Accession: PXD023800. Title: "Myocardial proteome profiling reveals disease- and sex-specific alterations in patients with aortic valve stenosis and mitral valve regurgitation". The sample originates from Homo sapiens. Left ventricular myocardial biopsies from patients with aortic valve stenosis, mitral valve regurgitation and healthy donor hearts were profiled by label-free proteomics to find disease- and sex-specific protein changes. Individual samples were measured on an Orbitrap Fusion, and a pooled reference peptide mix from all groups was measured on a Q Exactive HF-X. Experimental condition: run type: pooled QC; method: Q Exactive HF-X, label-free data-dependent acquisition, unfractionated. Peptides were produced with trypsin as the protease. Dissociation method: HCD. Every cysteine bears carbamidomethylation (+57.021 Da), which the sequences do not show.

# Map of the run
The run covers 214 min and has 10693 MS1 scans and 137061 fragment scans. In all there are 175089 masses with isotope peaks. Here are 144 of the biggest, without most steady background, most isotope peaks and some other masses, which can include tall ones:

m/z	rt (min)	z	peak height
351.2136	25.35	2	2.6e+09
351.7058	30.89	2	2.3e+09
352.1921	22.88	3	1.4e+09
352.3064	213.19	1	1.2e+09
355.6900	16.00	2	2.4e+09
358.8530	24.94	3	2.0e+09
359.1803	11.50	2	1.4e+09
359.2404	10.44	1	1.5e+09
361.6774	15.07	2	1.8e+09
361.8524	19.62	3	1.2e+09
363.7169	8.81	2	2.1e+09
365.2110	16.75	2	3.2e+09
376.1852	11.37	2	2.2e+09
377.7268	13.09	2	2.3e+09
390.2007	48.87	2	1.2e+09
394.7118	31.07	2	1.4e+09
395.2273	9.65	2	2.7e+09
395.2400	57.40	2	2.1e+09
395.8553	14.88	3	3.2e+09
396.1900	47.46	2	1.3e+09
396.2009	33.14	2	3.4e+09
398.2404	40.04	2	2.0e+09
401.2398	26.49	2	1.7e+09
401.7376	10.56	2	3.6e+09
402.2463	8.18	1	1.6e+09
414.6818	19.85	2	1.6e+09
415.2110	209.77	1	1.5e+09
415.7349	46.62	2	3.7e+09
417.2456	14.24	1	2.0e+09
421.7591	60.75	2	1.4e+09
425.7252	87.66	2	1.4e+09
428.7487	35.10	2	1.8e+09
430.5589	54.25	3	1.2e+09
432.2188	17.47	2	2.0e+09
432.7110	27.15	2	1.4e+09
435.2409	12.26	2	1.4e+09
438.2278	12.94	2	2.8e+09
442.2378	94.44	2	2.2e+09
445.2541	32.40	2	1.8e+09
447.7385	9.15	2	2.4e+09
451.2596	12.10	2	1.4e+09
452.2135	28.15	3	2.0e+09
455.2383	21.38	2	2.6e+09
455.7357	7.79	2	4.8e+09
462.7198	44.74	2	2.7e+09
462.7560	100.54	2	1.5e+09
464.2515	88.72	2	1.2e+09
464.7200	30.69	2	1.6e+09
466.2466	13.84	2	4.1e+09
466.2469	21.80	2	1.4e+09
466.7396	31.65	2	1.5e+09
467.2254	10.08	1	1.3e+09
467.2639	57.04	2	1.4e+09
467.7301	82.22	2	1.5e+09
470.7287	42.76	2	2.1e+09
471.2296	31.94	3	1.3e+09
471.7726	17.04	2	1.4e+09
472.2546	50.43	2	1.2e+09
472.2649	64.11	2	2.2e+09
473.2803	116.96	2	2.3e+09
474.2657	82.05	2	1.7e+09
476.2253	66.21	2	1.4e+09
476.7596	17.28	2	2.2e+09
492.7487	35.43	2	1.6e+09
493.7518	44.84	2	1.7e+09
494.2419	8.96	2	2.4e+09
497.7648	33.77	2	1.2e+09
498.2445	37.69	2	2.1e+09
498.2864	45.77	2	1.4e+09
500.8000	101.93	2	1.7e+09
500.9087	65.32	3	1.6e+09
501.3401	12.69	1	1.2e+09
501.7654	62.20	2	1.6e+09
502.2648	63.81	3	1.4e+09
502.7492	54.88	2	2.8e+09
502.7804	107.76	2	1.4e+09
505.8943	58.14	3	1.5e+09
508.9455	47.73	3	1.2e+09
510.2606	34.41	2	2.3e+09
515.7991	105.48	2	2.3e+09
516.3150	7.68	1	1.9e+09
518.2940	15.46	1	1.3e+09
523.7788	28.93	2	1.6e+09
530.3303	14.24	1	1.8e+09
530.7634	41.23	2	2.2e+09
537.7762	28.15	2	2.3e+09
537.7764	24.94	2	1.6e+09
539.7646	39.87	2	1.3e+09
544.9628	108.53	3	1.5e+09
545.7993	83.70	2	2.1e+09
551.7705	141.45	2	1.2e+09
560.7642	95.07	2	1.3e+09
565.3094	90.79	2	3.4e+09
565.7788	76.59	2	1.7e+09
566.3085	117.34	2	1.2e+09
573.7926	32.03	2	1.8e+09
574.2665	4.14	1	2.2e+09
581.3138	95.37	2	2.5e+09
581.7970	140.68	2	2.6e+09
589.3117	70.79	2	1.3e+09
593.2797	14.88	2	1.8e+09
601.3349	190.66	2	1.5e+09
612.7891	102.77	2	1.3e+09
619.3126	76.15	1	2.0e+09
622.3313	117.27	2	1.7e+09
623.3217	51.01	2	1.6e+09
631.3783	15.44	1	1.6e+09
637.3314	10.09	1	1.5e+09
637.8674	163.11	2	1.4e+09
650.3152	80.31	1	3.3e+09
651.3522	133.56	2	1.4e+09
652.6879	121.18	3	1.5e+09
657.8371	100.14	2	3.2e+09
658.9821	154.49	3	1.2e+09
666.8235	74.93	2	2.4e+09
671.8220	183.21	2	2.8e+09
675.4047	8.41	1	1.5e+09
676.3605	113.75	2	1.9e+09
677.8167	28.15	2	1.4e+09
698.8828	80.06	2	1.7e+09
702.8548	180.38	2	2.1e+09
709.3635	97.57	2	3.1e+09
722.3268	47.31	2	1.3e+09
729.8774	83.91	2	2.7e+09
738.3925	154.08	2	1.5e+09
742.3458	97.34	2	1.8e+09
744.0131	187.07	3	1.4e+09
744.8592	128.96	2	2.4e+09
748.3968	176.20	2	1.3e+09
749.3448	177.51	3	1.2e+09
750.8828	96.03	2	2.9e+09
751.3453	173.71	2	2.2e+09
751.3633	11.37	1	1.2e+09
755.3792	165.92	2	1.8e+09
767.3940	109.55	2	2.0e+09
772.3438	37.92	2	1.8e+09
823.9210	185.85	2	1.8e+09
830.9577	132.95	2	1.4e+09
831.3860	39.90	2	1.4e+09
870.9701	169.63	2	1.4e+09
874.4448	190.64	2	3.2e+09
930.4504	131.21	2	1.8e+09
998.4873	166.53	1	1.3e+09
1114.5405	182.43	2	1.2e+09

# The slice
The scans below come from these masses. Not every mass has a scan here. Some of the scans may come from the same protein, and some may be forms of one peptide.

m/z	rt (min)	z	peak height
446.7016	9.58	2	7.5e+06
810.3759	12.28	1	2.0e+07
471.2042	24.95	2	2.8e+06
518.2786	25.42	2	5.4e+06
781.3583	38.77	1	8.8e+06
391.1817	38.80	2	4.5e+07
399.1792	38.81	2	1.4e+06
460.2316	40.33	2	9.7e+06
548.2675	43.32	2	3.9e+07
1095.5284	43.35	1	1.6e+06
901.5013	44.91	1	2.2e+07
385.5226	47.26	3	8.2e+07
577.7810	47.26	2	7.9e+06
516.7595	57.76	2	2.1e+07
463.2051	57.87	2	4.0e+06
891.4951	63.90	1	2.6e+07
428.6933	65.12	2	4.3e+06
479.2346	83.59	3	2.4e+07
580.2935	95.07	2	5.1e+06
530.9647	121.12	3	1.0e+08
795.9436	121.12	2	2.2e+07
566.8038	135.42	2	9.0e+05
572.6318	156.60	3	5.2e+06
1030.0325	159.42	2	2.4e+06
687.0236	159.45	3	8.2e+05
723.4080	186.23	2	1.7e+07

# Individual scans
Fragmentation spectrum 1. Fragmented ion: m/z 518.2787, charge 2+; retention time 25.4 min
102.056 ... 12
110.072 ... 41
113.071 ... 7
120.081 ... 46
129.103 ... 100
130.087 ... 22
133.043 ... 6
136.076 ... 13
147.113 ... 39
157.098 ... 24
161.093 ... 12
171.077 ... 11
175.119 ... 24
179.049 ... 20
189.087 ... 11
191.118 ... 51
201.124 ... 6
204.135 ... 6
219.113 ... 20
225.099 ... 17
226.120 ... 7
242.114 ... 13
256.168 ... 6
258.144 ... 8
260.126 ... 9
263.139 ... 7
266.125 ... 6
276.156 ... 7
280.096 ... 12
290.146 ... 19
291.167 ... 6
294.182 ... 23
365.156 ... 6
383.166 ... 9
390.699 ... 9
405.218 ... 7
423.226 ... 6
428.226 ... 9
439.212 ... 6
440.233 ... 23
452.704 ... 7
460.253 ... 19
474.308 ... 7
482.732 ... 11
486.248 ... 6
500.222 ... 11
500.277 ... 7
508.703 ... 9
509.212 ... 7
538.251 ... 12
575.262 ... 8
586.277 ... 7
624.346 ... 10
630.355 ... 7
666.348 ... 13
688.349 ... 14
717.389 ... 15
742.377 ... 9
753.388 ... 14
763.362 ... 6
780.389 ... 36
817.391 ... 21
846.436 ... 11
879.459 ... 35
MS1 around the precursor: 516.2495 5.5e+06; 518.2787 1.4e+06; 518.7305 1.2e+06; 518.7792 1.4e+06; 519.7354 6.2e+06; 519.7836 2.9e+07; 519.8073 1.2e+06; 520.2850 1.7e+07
First choice: GVVNKDEFK
Confidence in the match: almost certain, 99%
Could also be: n/a
Protein: Myosin regulatory light chain 2, atrial isoform (MYL7, Q01449)
Peak assignments: 129.10 -> a2 | 120.08 -> Imm-F | 147.11 -> y1 | 780.39 -> y6 | 879.46 -> y7 | 157.10 -> b2 | 440.23 -> y7(2+) | 294.18 -> y2 | 130.09 -> y1-17 | 666.35 -> y5 | 538.25 -> y4 | 102.06 -> Imm-E | 390.70 -> y6(2+) | 742.38 -> b7 | 405.22 -> y3-18 | 423.23 -> y3 | 763.36 -> y6-17 | 256.17 -> b3

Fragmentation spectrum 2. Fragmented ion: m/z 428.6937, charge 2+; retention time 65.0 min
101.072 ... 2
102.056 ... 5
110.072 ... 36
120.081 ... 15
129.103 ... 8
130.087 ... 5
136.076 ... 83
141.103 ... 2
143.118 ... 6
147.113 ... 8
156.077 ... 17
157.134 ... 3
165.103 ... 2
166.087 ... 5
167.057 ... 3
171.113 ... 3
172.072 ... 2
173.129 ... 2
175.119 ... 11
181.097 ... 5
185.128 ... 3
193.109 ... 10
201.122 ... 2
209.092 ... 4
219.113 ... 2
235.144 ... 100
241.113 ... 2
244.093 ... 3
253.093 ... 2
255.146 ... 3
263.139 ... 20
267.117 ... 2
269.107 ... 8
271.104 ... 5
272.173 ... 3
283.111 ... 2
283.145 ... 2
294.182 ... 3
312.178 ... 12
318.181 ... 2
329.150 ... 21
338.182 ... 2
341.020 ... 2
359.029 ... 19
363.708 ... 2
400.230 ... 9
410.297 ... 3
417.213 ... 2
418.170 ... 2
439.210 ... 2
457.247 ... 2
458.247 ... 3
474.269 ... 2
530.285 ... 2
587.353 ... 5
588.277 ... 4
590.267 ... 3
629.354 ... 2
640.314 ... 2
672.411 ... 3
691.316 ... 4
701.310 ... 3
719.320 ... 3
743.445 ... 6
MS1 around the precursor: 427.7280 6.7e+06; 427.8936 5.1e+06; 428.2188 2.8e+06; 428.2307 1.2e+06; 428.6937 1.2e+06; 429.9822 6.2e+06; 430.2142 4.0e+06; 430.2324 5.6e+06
First choice: HMGLFDH
Confidence in the match: more likely than not, 70%
Could also be: other (less likely, 30%)
Protein: Isocitrate dehydrogenase [NAD] subunit alpha, mitochondrial (IDH3A, P50213), if the peptide is right
Peak assignments: 110.07 -> Imm-H | 156.08 -> y1 | 120.08 -> Imm-F | 269.11 -> b2 | 271.10 -> y2 | 588.28 -> y5 | 701.31 -> b6 | 719.32 -> y6 | 418.17 -> y3 | 241.11 -> a2 | 253.09 -> y2-18 | 439.21 -> b4

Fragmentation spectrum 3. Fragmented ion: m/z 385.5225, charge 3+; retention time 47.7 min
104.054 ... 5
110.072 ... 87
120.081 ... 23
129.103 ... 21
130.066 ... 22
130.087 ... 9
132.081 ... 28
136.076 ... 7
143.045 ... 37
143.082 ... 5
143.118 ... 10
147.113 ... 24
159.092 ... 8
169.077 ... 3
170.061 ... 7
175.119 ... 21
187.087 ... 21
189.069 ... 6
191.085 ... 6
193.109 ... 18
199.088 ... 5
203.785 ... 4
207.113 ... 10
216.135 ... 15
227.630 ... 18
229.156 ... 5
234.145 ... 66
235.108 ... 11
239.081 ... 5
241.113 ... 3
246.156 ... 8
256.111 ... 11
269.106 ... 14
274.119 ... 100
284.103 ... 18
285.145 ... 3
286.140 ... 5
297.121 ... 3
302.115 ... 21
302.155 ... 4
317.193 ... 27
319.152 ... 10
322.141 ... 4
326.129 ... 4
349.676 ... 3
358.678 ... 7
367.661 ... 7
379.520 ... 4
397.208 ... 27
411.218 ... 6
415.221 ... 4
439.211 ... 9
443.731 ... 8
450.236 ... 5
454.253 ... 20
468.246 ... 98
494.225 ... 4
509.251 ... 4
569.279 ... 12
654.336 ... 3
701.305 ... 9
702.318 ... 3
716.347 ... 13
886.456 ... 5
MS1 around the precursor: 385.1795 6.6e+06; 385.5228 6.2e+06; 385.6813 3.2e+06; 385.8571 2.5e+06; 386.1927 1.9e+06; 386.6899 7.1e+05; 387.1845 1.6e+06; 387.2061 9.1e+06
First choice: HMGLFDHAAR
Confidence in the match: almost certain, 99%
Could also be: n/a
Protein: Isocitrate dehydrogenase [NAD] subunit alpha, mitochondrial (IDH3A, P50213)
Peak assignments: 110.07 -> Imm-H | 317.19 -> y3 | 120.08 -> Imm-F | 175.12 -> y1 | 454.25 -> y4 | 227.63 -> y4(2+) | 269.11 -> b2 | 716.35 -> y6 | 569.28 -> y5 | 701.31 -> b6 | 439.21 -> b4 | 246.16 -> y2 | 443.73 -> y8(2+) | 358.68 -> y6(2+) | 411.22 -> a4 | 104.05 -> Imm-M | 886.46 -> y8 | 326.13 -> b3 | 379.52 -> prec-18(3+) | 509.25 -> y9(2+) | 302.16 -> int MGL | 415.22 -> y7(2+) | 285.15 -> y5(2+) | 349.68 -> y6-18(2+) | 241.11 -> a2

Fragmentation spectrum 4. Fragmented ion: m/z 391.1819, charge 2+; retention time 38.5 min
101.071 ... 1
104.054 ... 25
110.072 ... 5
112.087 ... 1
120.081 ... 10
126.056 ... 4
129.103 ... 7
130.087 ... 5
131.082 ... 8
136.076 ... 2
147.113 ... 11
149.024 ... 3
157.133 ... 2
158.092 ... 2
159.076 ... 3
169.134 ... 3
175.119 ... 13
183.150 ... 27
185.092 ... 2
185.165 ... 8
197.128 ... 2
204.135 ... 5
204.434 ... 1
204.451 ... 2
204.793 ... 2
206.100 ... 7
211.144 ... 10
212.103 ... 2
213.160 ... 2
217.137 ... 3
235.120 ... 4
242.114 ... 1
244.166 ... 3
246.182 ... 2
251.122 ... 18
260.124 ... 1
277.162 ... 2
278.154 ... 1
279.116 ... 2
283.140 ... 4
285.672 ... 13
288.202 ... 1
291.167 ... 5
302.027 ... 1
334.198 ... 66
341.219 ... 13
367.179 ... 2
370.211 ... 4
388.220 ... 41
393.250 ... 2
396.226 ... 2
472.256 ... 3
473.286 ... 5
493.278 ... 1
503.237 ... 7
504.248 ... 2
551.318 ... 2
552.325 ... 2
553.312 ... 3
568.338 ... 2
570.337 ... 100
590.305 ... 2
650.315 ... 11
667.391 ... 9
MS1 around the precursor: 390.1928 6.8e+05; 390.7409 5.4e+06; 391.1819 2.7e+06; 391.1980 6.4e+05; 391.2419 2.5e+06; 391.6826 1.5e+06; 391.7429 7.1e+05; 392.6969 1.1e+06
First choice: MFDPSGK
Confidence in the match: almost certain, 99%
Could also be: n/a
Protein: Myosin regulatory light chain 2, atrial isoform (MYL7, Q01449)
Peak assignments: 388.22 -> y4 | 104.05 -> Imm-M | 251.12 -> a2 | 147.11 -> y1 | 650.32 -> y6 | 120.08 -> Imm-F | 129.10 -> y1-18 | 291.17 -> y3 | 130.09 -> y1-17 | 204.14 -> y2 | 370.21 -> y4-18 | 279.12 -> b2 | 242.11 -> int PSG

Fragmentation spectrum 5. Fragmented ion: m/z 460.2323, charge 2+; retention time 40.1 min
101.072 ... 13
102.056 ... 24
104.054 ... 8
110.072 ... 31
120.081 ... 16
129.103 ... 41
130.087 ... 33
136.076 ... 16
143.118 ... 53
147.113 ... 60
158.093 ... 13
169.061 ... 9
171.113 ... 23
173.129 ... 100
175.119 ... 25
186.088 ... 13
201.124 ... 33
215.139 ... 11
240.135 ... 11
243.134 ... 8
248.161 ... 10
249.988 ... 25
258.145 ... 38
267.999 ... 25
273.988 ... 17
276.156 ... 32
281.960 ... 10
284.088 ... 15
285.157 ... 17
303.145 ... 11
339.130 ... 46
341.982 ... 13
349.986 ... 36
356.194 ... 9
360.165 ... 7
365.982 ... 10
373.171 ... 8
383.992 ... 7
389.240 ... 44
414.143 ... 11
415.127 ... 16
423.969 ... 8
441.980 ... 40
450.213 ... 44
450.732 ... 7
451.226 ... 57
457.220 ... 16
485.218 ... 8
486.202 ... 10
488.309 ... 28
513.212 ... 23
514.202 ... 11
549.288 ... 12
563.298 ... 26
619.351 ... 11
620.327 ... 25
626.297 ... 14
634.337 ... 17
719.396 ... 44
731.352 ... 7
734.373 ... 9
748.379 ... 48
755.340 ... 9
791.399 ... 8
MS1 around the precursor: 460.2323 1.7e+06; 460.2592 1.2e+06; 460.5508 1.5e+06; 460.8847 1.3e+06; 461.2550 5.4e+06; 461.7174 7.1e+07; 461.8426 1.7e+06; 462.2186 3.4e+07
First choice: QGDMVLEK
Confidence in the match: almost certain, 99%
Could also be: n/a
Protein: Mitochondrial inner membrane m-AAA protease component AFG3L2 (AFG3L2, Q9Y4W6)
Peak assignments: 147.11 -> y1 | 451.23 -> prec-18(2+) | 389.24 -> y3 | 129.10 -> y1-18 | 258.15 -> y2-18 | 130.09 -> y1-17 | 276.16 -> y2 | 488.31 -> y4 | 102.06 -> Imm-E | 513.21 -> b5-18 | 415.13 -> b4-17 | 284.09 -> b3-17 | 626.30 -> b6-18 | 101.07 -> a1 | 158.09 -> a2 | 186.09 -> b2 | 514.20 -> b5-17 | 414.14 -> b4-18 | 619.35 -> y5 | 734.37 -> y6 | 169.06 -> b2-17 | 755.34 -> b7-18 | 104.05 -> Imm-M | 791.40 -> y7

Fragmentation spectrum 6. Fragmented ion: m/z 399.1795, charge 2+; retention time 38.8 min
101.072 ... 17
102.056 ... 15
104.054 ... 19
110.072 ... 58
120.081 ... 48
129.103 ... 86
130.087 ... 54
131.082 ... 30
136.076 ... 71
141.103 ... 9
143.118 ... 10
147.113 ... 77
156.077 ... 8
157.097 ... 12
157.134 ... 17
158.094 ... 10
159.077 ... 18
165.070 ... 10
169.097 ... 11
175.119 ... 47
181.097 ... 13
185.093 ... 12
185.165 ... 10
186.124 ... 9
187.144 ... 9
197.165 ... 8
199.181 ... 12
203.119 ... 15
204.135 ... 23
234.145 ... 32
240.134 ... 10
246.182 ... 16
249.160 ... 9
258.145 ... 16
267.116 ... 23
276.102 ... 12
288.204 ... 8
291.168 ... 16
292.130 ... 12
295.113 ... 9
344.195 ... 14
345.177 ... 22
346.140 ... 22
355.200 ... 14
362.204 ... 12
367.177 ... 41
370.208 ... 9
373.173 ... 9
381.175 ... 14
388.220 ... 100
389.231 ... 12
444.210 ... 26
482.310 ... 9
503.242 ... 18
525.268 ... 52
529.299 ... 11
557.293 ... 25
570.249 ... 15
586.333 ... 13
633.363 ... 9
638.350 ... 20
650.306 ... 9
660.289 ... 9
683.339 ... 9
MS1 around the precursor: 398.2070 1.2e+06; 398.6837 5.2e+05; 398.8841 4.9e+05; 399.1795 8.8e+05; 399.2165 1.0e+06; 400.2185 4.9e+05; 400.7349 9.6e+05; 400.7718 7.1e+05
Against scan 4, the neutral mass is about 16.00 Da heavier. Recurring here: scan 4's y1, y2, y3 and y4. Moved by the same mass: scan 4's b2 to 295.11.
First choice: M[+15.9949]FDPSGK
Confidence in the match: almost certain, 99%
Could also be: n/a
Protein: Myosin regulatory light chain 2, atrial isoform (MYL7, Q01449)
Peak assignments: 388.22 -> y4 | 129.10 -> y1-18 | 147.11 -> y1 | 130.09 -> y1-17 | 120.08 -> Imm-F | 267.12 -> a2 | 204.14 -> y2 | 346.14 -> b3-64 | 104.05 -> Imm-M | 503.24 -> y5 | 291.17 -> y3 | 370.21 -> y4-18 | 186.12 -> y2-18 | 295.11 -> b2

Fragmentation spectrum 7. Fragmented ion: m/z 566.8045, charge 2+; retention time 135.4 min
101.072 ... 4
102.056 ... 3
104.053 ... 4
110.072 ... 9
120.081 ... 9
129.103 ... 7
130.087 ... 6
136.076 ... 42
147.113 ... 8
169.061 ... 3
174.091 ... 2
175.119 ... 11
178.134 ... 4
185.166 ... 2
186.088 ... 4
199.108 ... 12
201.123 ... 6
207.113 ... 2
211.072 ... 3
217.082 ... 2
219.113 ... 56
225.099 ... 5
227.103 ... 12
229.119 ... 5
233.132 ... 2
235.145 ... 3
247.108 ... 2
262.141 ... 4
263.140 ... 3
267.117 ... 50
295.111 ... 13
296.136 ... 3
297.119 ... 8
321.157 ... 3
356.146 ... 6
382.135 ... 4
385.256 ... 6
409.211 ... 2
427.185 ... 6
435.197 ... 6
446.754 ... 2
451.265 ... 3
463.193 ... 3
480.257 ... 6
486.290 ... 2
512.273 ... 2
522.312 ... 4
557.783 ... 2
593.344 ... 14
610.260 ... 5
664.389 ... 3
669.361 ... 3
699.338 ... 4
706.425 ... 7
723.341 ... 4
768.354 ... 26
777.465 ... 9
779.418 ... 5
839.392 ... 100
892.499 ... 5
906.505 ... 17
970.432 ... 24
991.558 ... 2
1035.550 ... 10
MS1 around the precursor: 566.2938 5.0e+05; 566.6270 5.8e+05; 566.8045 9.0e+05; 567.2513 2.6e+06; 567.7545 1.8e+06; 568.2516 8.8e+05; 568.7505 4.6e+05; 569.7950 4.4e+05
First choice: PEEAILSAFR
Confidence in the match: almost certain, 99%
Could also be: n/a
Protein: Myosin regulatory light chain 2, atrial isoform (MYL7, Q01449)
Peak assignments: 906.51 -> y8 | 593.34 -> y5 | 227.10 -> b2 | 199.11 -> a2 | 175.12 -> y1 | 1035.55 -> y9 | 120.08 -> Imm-F | 777.47 -> y7 | 706.43 -> y6 | 480.26 -> y4 | 427.19 -> b4 | 356.15 -> b3 | 102.06 -> Imm-E

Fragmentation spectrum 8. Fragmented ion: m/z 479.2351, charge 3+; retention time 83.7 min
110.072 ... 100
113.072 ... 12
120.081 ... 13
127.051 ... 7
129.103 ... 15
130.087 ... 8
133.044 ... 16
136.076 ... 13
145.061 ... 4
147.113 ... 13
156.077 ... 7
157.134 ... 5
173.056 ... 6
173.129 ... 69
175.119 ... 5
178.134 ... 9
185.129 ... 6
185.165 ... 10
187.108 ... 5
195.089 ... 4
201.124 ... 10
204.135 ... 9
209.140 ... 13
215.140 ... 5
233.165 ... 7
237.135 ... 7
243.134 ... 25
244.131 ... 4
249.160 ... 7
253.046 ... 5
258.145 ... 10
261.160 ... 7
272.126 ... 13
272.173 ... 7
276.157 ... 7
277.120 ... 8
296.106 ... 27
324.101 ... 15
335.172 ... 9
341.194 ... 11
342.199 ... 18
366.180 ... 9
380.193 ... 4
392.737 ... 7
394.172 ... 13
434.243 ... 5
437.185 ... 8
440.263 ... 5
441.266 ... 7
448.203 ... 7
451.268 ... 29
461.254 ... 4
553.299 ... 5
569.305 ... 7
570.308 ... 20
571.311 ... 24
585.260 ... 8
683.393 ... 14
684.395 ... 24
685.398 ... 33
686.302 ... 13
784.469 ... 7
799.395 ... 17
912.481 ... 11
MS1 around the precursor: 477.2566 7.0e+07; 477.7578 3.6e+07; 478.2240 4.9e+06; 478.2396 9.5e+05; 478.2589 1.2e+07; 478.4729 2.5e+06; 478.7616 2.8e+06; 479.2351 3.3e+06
First choice: SLCYIITHGDEK
Confidence in the match: almost certain, 99%
Could also be: n/a
Protein: Myosin regulatory light chain 2, atrial isoform (MYL7, Q01449)
Peak assignments: 110.07 -> Imm-H | 173.13 -> a2 | 799.40 -> y7 | 133.04 -> Imm-C(cam) | 129.10 -> y1-18 | 686.30 -> y6 | 136.08 -> Imm-Y | 147.11 -> y1 | 912.48 -> y8 | 258.15 -> y2-18 | 201.12 -> b2 | 585.26 -> y5 | 437.19 -> int LCY | 130.09 -> y1-17 | 276.16 -> y2 | 448.20 -> y4

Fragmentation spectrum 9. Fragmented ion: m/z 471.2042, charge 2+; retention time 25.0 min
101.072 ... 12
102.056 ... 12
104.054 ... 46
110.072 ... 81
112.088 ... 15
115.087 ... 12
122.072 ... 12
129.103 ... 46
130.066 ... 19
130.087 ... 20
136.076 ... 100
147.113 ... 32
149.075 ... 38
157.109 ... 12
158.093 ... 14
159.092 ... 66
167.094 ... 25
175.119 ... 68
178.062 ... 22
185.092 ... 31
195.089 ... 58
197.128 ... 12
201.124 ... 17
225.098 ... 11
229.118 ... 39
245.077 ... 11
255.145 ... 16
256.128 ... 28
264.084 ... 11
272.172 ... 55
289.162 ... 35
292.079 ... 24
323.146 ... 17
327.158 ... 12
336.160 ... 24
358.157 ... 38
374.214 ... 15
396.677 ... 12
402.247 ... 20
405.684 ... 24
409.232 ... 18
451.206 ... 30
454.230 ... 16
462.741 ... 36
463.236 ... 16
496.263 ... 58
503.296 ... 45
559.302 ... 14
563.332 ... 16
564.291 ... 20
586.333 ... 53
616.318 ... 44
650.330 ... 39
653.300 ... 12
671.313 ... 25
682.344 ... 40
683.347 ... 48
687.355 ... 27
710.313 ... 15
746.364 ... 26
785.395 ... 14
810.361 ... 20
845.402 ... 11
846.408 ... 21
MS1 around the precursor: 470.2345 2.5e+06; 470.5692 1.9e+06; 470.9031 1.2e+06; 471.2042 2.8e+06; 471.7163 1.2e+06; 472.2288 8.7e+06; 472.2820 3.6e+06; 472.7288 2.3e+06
First choice: MCM[+15.9949]TLGGR
Confidence in the match: almost certain, 99%
Could also be: n/a
Protein: Mitochondrial inner membrane m-AAA protease component AFG3L2 (AFG3L2, Q9Y4W6)
Peak assignments: 175.12 -> y1 | 586.33 -> y6-64 | 104.05 -> Imm-M | 503.30 -> y5 | 650.33 -> y6 | 289.16 -> y3 | 746.36 -> y7-64 | 405.68 -> y7(2+) | 292.08 -> b2 | 402.25 -> y4 | 810.36 -> y7 | 112.09 -> Imm-R-17 | 158.09 -> y1-17 | 157.11 -> y1-18 | 396.68 -> y7-18(2+) | 264.08 -> a2

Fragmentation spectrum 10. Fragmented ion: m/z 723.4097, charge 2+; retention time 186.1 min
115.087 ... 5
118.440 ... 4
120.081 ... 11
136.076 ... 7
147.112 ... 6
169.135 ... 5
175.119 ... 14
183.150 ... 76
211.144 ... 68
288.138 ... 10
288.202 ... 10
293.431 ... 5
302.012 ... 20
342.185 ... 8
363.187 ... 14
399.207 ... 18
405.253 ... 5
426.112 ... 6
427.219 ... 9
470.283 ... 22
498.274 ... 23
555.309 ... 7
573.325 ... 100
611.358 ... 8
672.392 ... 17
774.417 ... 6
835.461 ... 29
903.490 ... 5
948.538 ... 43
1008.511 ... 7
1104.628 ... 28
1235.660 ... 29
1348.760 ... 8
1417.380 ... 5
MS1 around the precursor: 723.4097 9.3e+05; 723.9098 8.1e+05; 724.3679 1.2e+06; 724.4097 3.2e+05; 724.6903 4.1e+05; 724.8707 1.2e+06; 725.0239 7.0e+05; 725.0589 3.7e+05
First choice: PLMGVIYVPLTDK
Confidence in the match: almost certain, 99%
Could also be: n/a
Protein: Protein-L-isoaspartate(D-aspartate) O-methyltransferase (PCMT1, P22061)
Peak assignments: 573.33 -> y5 | 183.15 -> a2 | 211.14 -> b2 | 948.54 -> y8 | 1235.66 -> y11 | 835.46 -> y7 | 1104.63 -> y10 | 498.27 -> b5 | 399.21 -> b4 | 672.39 -> y6 | 363.19 -> y3 | 288.14 -> int MGV | 427.22 -> int PLTD | 342.19 -> b3 | 1348.76 -> y12 | 611.36 -> b6 | 555.31 -> y5-18 | 136.08 -> Imm-Y | 147.11 -> y1 | 774.42 -> b7

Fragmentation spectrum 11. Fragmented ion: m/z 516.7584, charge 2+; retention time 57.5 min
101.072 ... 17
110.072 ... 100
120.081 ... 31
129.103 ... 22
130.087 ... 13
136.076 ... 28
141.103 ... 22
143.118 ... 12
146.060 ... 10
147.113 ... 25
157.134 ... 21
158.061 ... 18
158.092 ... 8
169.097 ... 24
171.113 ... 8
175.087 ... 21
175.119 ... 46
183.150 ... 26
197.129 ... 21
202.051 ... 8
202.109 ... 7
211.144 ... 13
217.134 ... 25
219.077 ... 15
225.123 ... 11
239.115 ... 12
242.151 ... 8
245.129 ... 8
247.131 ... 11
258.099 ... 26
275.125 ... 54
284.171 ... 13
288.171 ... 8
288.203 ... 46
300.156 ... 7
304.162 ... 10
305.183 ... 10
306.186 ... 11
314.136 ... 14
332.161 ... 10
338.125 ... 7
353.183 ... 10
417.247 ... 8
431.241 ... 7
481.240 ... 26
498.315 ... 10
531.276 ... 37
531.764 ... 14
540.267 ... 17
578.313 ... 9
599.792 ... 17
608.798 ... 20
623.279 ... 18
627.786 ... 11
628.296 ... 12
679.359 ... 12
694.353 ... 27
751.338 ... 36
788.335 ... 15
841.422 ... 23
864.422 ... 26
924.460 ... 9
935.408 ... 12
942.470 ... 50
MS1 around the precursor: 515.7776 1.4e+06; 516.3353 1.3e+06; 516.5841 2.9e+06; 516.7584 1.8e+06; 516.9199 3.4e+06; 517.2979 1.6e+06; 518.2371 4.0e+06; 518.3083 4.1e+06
First choice: APIQW[+3.9949]EER
Confidence in the match: highly likely, 85%
Could also be: other (less likely, 15%)
Protein: Isocitrate dehydrogenase [NAD] subunit alpha, mitochondrial (IDH3A, P50213)
Peak assignments: 175.12 -> y1 | 751.34 -> y5 | 481.24 -> y7(2+) | 864.42 -> y6 | 169.10 -> b2 | 141.10 -> a2 | 623.28 -> y4 | 101.07 -> Imm-Q | 304.16 -> y2 | 158.09 -> y1-17

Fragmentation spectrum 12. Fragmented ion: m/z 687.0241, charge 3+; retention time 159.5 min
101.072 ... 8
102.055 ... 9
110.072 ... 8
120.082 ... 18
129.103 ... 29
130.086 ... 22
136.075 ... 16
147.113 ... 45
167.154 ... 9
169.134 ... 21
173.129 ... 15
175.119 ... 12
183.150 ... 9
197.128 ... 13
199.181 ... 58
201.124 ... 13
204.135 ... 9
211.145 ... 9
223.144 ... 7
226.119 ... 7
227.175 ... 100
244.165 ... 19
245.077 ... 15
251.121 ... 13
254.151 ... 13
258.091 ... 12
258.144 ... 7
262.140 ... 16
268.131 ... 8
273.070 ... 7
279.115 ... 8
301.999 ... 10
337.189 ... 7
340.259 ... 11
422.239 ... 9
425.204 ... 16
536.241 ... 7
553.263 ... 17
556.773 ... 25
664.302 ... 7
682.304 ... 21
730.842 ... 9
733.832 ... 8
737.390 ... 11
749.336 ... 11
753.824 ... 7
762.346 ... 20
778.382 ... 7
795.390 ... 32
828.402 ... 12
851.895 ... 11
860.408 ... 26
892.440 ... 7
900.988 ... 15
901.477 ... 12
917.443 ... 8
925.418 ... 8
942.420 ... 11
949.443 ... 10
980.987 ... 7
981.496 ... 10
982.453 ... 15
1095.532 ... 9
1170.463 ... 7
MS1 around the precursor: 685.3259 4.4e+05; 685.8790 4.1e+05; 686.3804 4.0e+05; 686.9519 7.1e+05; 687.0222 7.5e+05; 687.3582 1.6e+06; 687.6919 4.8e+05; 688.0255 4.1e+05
First choice: LILPVGPAGGNQM[+15.9949]LEQYDK
Confidence in the match: almost certain, 99%
Could also be: n/a
Protein: Protein-L-isoaspartate(D-aspartate) O-methyltransferase (PCMT1, P22061)
Peak assignments: 227.18 -> b2 | 199.18 -> a2 | 147.11 -> y1 | 795.39 -> y6 | 129.10 -> y1-18 | 860.41 -> y16(2+) | 130.09 -> y1-17 | 169.13 -> int PV-28 | 682.30 -> y5 | 762.35 -> y14(2+) | 553.26 -> y4 | 136.08 -> Imm-Y | 262.14 -> y2 | 425.20 -> y3 | 254.15 -> int PVG | 197.13 -> int PV | 828.40 -> y16-64(2+) | 340.26 -> b3 | 942.42 -> y7 | 851.90 -> y16-17(2+) | 211.15 -> int LP | 102.06 -> Imm-E | 183.15 -> int LP-28 | 422.24 -> int PVGPA | 268.13 -> y4-18(2+) | 733.83 -> y13(2+) | 101.07 -> Imm-Q | 226.12 -> int GPA | 753.82 -> y14-17(2+) | 664.30 -> y5-18 | 536.24 -> y4-17

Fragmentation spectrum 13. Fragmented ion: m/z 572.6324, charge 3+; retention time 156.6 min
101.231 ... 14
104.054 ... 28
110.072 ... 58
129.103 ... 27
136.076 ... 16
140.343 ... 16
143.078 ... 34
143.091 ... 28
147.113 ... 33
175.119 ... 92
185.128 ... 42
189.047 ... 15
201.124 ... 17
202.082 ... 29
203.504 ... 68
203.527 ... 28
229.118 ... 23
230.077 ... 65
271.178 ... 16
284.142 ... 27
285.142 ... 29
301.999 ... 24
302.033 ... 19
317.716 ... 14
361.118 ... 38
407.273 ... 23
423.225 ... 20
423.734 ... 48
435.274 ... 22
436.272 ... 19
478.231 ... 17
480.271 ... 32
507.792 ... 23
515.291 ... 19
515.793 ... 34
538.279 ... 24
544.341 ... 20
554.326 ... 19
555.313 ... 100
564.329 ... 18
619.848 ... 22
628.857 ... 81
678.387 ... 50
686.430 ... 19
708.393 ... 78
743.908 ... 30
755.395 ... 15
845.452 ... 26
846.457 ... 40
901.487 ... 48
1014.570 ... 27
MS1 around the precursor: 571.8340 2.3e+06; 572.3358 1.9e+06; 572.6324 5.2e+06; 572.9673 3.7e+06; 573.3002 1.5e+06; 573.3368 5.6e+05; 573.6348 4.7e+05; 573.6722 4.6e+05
First choice: NDMVELLGPRPFAEK
Confidence in the match: almost certain, 99%
Could also be: n/a
Protein: Mitochondrial inner membrane m-AAA protease component AFG3L2 (AFG3L2, Q9Y4W6)
Peak assignments: 628.86 -> y11(2+) | 230.08 -> b2 | 678.39 -> y12(2+) | 901.49 -> y8 | 361.12 -> b3 | 147.11 -> y1 | 743.91 -> y13(2+) | 202.08 -> a2 | 104.05 -> Imm-M | 129.10 -> y1-18 | 1014.57 -> y9 | 507.79 -> y9(2+) | 619.85 -> y11-18(2+) | 564.33 -> y10(2+)

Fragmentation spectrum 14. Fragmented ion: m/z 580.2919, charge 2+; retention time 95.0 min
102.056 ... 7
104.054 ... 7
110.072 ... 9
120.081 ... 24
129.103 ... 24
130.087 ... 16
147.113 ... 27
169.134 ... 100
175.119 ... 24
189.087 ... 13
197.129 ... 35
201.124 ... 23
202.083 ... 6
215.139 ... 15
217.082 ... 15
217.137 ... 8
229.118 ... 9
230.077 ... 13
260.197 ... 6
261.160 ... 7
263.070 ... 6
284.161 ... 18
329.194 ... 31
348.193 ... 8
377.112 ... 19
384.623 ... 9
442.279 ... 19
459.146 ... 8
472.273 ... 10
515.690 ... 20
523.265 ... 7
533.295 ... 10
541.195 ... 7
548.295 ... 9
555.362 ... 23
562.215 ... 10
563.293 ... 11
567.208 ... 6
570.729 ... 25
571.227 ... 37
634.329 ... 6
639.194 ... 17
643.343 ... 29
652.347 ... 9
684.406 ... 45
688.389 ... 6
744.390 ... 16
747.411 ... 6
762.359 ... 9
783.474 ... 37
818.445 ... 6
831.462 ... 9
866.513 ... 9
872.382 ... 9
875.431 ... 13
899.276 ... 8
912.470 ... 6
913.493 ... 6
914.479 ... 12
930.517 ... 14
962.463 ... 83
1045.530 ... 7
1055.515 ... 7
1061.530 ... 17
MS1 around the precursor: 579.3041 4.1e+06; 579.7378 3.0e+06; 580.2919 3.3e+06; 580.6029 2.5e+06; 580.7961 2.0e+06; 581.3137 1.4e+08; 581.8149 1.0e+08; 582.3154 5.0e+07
First choice: NDM[+15.9949]VELLGPR
Confidence in the match: almost certain, 99%
Could also be: n/a
Protein: Mitochondrial inner membrane m-AAA protease component AFG3L2 (AFG3L2, Q9Y4W6)
Peak assignments: 684.41 -> y6 | 783.47 -> y7 | 329.19 -> y3 | 175.12 -> y1 | 555.36 -> y5 | 442.28 -> y4 | 377.11 -> b3 | 930.52 -> y8 | 230.08 -> b2 | 866.51 -> y8-64 | 548.30 -> prec-64(2+) | 102.06 -> Imm-E | 523.27 -> y9(2+) | 1045.53 -> y9 | 104.05 -> Imm-M | 202.08 -> a2

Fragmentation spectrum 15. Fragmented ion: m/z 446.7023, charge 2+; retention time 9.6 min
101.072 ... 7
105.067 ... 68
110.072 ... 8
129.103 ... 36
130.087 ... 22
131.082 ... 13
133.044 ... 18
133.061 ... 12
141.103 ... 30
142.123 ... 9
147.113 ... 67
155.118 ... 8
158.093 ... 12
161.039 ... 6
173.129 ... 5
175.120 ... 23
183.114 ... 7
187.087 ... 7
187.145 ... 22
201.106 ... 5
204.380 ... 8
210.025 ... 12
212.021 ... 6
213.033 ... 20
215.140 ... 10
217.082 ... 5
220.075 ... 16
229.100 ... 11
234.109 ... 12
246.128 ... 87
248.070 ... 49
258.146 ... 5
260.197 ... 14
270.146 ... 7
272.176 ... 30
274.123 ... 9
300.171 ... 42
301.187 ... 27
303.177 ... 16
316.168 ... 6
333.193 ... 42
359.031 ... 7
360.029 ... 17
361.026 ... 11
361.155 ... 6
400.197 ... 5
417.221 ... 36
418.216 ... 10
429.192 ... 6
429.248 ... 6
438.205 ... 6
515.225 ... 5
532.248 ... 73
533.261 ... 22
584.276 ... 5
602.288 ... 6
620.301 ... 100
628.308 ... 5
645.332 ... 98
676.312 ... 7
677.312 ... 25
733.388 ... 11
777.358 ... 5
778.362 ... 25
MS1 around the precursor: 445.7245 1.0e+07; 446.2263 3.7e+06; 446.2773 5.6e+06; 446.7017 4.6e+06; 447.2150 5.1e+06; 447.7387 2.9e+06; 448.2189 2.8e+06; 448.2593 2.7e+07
First choice: SCIDQNR
Confidence in the match: highly likely, 95%
Could also be: n/a
Protein: Myosin regulatory light chain 2, atrial isoform (MYL7, Q01449)
Peak assignments: 645.33 -> y5 | 532.25 -> y4 | 248.07 -> b2 | 417.22 -> y3 | 175.12 -> y1 | 133.04 -> Imm-C(cam) | 220.08 -> a2 | 158.09 -> y1-17 | 101.07 -> Imm-Q | 361.16 -> b3 | 400.20 -> y3-17 | 628.31 -> y5-17 | 515.23 -> y4-17

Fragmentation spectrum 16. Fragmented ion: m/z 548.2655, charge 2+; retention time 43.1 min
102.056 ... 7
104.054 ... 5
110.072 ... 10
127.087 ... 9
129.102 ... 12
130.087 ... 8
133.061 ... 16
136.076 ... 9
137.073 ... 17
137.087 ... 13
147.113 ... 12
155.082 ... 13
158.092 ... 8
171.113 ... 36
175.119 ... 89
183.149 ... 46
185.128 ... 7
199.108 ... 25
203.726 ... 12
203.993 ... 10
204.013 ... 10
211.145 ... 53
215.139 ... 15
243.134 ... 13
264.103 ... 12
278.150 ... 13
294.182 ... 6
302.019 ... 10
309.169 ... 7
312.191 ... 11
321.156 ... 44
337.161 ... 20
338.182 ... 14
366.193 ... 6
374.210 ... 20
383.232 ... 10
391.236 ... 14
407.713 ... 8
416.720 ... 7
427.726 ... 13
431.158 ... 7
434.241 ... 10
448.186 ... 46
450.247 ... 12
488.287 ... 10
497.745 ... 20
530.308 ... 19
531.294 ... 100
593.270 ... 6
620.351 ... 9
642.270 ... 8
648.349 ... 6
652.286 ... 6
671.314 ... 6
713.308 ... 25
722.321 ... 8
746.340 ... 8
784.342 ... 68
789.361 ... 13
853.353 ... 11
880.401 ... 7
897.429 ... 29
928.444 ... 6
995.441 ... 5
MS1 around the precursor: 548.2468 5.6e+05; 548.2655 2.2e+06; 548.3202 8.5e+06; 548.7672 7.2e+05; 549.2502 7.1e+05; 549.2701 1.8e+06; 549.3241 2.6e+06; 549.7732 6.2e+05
First choice: TPIAAGHPSMN
Confidence in the match: almost certain, 99%
Could also be: n/a
Protein: Isocitrate dehydrogenase [NAD] subunit alpha, mitochondrial (IDH3A, P50213)
Peak assignments: 784.34 -> y8 | 448.19 -> y4 | 171.11 -> a2 | 897.43 -> y9 | 199.11 -> b2 | 713.31 -> y7 | 497.75 -> y10(2+) | 337.16 -> int AAGH | 133.06 -> y1 | 264.10 -> y2 | 312.19 -> b3 | 383.23 -> b4 | 110.07 -> Imm-H | 620.35 -> a7 | 642.27 -> y6 | 407.71 -> b9-18(2+) | 416.72 -> b9(2+) | 880.40 -> y9-17 | 431.16 -> y4-17 | 648.35 -> b7 | 294.18 -> b3-18 | 104.05 -> Imm-M

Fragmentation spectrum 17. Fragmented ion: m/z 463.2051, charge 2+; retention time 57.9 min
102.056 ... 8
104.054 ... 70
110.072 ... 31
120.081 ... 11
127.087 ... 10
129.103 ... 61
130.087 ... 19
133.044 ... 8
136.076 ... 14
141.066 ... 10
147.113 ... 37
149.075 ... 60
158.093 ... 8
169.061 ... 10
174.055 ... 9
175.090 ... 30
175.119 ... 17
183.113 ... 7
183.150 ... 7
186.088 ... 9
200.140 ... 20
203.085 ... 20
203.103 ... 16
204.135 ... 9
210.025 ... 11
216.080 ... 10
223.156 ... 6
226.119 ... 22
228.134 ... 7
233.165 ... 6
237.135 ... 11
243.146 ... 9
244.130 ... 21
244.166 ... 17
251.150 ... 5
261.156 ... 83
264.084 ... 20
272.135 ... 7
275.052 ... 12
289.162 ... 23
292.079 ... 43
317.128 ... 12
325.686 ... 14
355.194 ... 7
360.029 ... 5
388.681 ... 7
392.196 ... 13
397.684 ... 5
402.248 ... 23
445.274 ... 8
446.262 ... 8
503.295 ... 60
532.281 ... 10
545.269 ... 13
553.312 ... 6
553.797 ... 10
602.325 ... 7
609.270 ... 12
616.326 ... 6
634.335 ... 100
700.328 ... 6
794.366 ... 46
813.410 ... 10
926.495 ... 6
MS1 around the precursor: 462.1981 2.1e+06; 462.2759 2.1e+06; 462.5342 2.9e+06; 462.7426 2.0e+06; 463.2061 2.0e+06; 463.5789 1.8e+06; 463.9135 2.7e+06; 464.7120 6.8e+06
Relative to scan 9, the neutral mass is about 16.00 Da lighter. Recurring here: scan 9's b2, y1, y3, y4 and y5. Shifted by that mass, divided by the ion's charge: scan 9's y6 to 634.34, y7 to 794.37, y7(2+) to 397.68.
First choice: MCMTLGGR
Confidence in the match: almost certain, 99%
Could also be: n/a
Protein: Mitochondrial inner membrane m-AAA protease component AFG3L2 (AFG3L2, Q9Y4W6)
Peak assignments: 634.34 -> y6 | 104.05 -> Imm-M | 503.30 -> y5 | 794.37 -> y7 | 292.08 -> b2 | 289.16 -> y3 | 402.25 -> y4 | 264.08 -> a2 | 175.12 -> y1 | 243.15 -> y5-18(2+) | 158.09 -> y1-17 | 133.04 -> Imm-C(cam) | 272.14 -> y3-17 | 228.13 -> int LGG | 388.68 -> y7-18(2+) | 616.33 -> y6-18 | 397.68 -> y7(2+)

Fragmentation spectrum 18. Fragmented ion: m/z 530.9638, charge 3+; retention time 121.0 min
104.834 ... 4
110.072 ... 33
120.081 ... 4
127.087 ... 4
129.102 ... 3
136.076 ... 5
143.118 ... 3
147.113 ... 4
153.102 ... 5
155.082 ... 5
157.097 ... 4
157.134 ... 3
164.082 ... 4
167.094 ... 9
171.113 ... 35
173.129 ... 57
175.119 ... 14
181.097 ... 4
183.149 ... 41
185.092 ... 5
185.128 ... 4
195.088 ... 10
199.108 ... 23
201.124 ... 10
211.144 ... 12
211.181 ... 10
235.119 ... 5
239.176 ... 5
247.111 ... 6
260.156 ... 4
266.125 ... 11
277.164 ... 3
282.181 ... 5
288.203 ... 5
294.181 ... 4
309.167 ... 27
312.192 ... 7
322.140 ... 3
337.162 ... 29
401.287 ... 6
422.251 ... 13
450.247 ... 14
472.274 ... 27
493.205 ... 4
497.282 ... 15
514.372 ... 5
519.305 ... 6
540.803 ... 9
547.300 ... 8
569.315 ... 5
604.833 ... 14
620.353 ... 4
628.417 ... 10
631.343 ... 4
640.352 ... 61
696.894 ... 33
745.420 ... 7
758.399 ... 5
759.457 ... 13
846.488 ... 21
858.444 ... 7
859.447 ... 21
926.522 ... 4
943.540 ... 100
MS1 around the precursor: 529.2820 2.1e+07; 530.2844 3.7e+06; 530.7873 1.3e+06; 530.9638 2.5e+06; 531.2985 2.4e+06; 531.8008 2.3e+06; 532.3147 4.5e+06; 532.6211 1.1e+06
Compared with scan 16, this peptide measures about 495.35 Da heavier. The peaks in common include that scan's b2 and b3. Moved by the same mass, divided by the ion's charge: that scan's y1 to 628.42 (y5 here), y2 to 759.46 (y6 here), y4 to 943.54 (y8 here), y10(2+) to 745.42 (y14(2+) here).
First choice: TPIAAGHPSMNLLLR
Confidence in the match: almost certain, 99%
Could also be: n/a
Protein: Isocitrate dehydrogenase [NAD] subunit alpha, mitochondrial (IDH3A, P50213)
Peak assignments: 943.54 -> y8 | 640.35 -> y12(2+) | 183.15 -> int PI-28 | 171.11 -> a2 | 110.07 -> Imm-H | 696.89 -> y13(2+) | 337.16 -> int AAGH | 472.27 -> y8(2+) | 199.11 -> b2 | 846.49 -> y7 | 497.28 -> y14(3+) | 604.83 -> y11(2+) | 175.12 -> y1 | 759.46 -> y6 | 211.14 -> int PI | 266.13 -> int AGH | 195.09 -> int GH | 628.42 -> y5 | 167.09 -> int GH-28 | 540.80 -> y9(2+) | 547.30 -> int PIAAGH | 745.42 -> y14(2+) | 312.19 -> b3 | 401.29 -> y3 | 282.18 -> int PIA | 235.12 -> int HP | 185.09 -> int PS | 569.32 -> y10(2+) | 288.20 -> y2 | 514.37 -> y4 | 294.18 -> b3-18 | 631.34 -> y12-18(2+) | 181.10 -> b2-18 | 157.10 -> int PS-28 | 185.13 -> int IA | 926.52 -> y8-17 | 157.13 -> int IA-28

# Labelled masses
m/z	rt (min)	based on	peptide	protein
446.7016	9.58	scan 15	SCIDQNR	MYL7
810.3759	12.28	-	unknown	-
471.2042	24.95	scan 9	MCM[+15.9949]TLGGR	AFG3L2
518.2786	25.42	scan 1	GVVNKDEFK	MYL7
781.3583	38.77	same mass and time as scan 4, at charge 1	MFDPSGK	MYL7
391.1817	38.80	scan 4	MFDPSGK	MYL7
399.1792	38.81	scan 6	M[+15.9949]FDPSGK	MYL7
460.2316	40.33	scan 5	QGDMVLEK	AFG3L2
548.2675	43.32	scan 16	TPIAAGHPSMN	IDH3A
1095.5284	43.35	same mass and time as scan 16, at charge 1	TPIAAGHPSMN	IDH3A
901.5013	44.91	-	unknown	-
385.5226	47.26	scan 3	HMGLFDHAAR	IDH3A
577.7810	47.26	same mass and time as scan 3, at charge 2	HMGLFDHAAR	IDH3A
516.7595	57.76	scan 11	APIQW[+3.9949]EER	IDH3A
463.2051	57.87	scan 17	MCMTLGGR	AFG3L2
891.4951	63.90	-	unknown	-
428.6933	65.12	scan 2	HMGLFDH (uncertain)	IDH3A, if the peptide is right
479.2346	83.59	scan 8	SLCYIITHGDEK	MYL7
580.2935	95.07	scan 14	NDM[+15.9949]VELLGPR	AFG3L2
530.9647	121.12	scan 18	TPIAAGHPSMNLLLR	IDH3A
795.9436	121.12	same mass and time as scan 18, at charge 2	TPIAAGHPSMNLLLR	IDH3A
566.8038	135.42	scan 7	PEEAILSAFR	MYL7
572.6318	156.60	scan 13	NDMVELLGPRPFAEK	AFG3L2
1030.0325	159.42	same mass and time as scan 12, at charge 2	LILPVGPAGGNQM[+15.9949]LEQYDK	PCMT1
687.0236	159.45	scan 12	LILPVGPAGGNQM[+15.9949]LEQYDK	PCMT1
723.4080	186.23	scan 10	PLMGVIYVPLTDK	PCMT1

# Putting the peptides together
- Scans 1, 4, 6, 7, 8 and 15: 5 peptides of Myosin regulatory light chain 2, atrial isoform (MYL7, Q01449). These scans cover residues 42-48, 103-128 and 162-173 of its 175 residues.
- Scans 3, 11, 16 and 18: 4 peptides of Isocitrate dehydrogenase [NAD] subunit alpha, mitochondrial (IDH3A, P50213). These scans cover residues 59-66, 101-115 and 317-326 of its 366 residues. Scan 2 may belong here too.
- Scans 5, 9, 13, 14 and 17: 4 peptides of Mitochondrial inner membrane m-AAA protease component AFG3L2 (AFG3L2, Q9Y4W6). These scans cover residues 625-632, 680-687 and 739-753 of its 797 residues.
- Scans 10 and 12: 2 peptides of Protein-L-isoaspartate(D-aspartate) O-methyltransferase (PCMT1, P22061). These scans cover residues 179-197 and 207-219 of its 227 residues.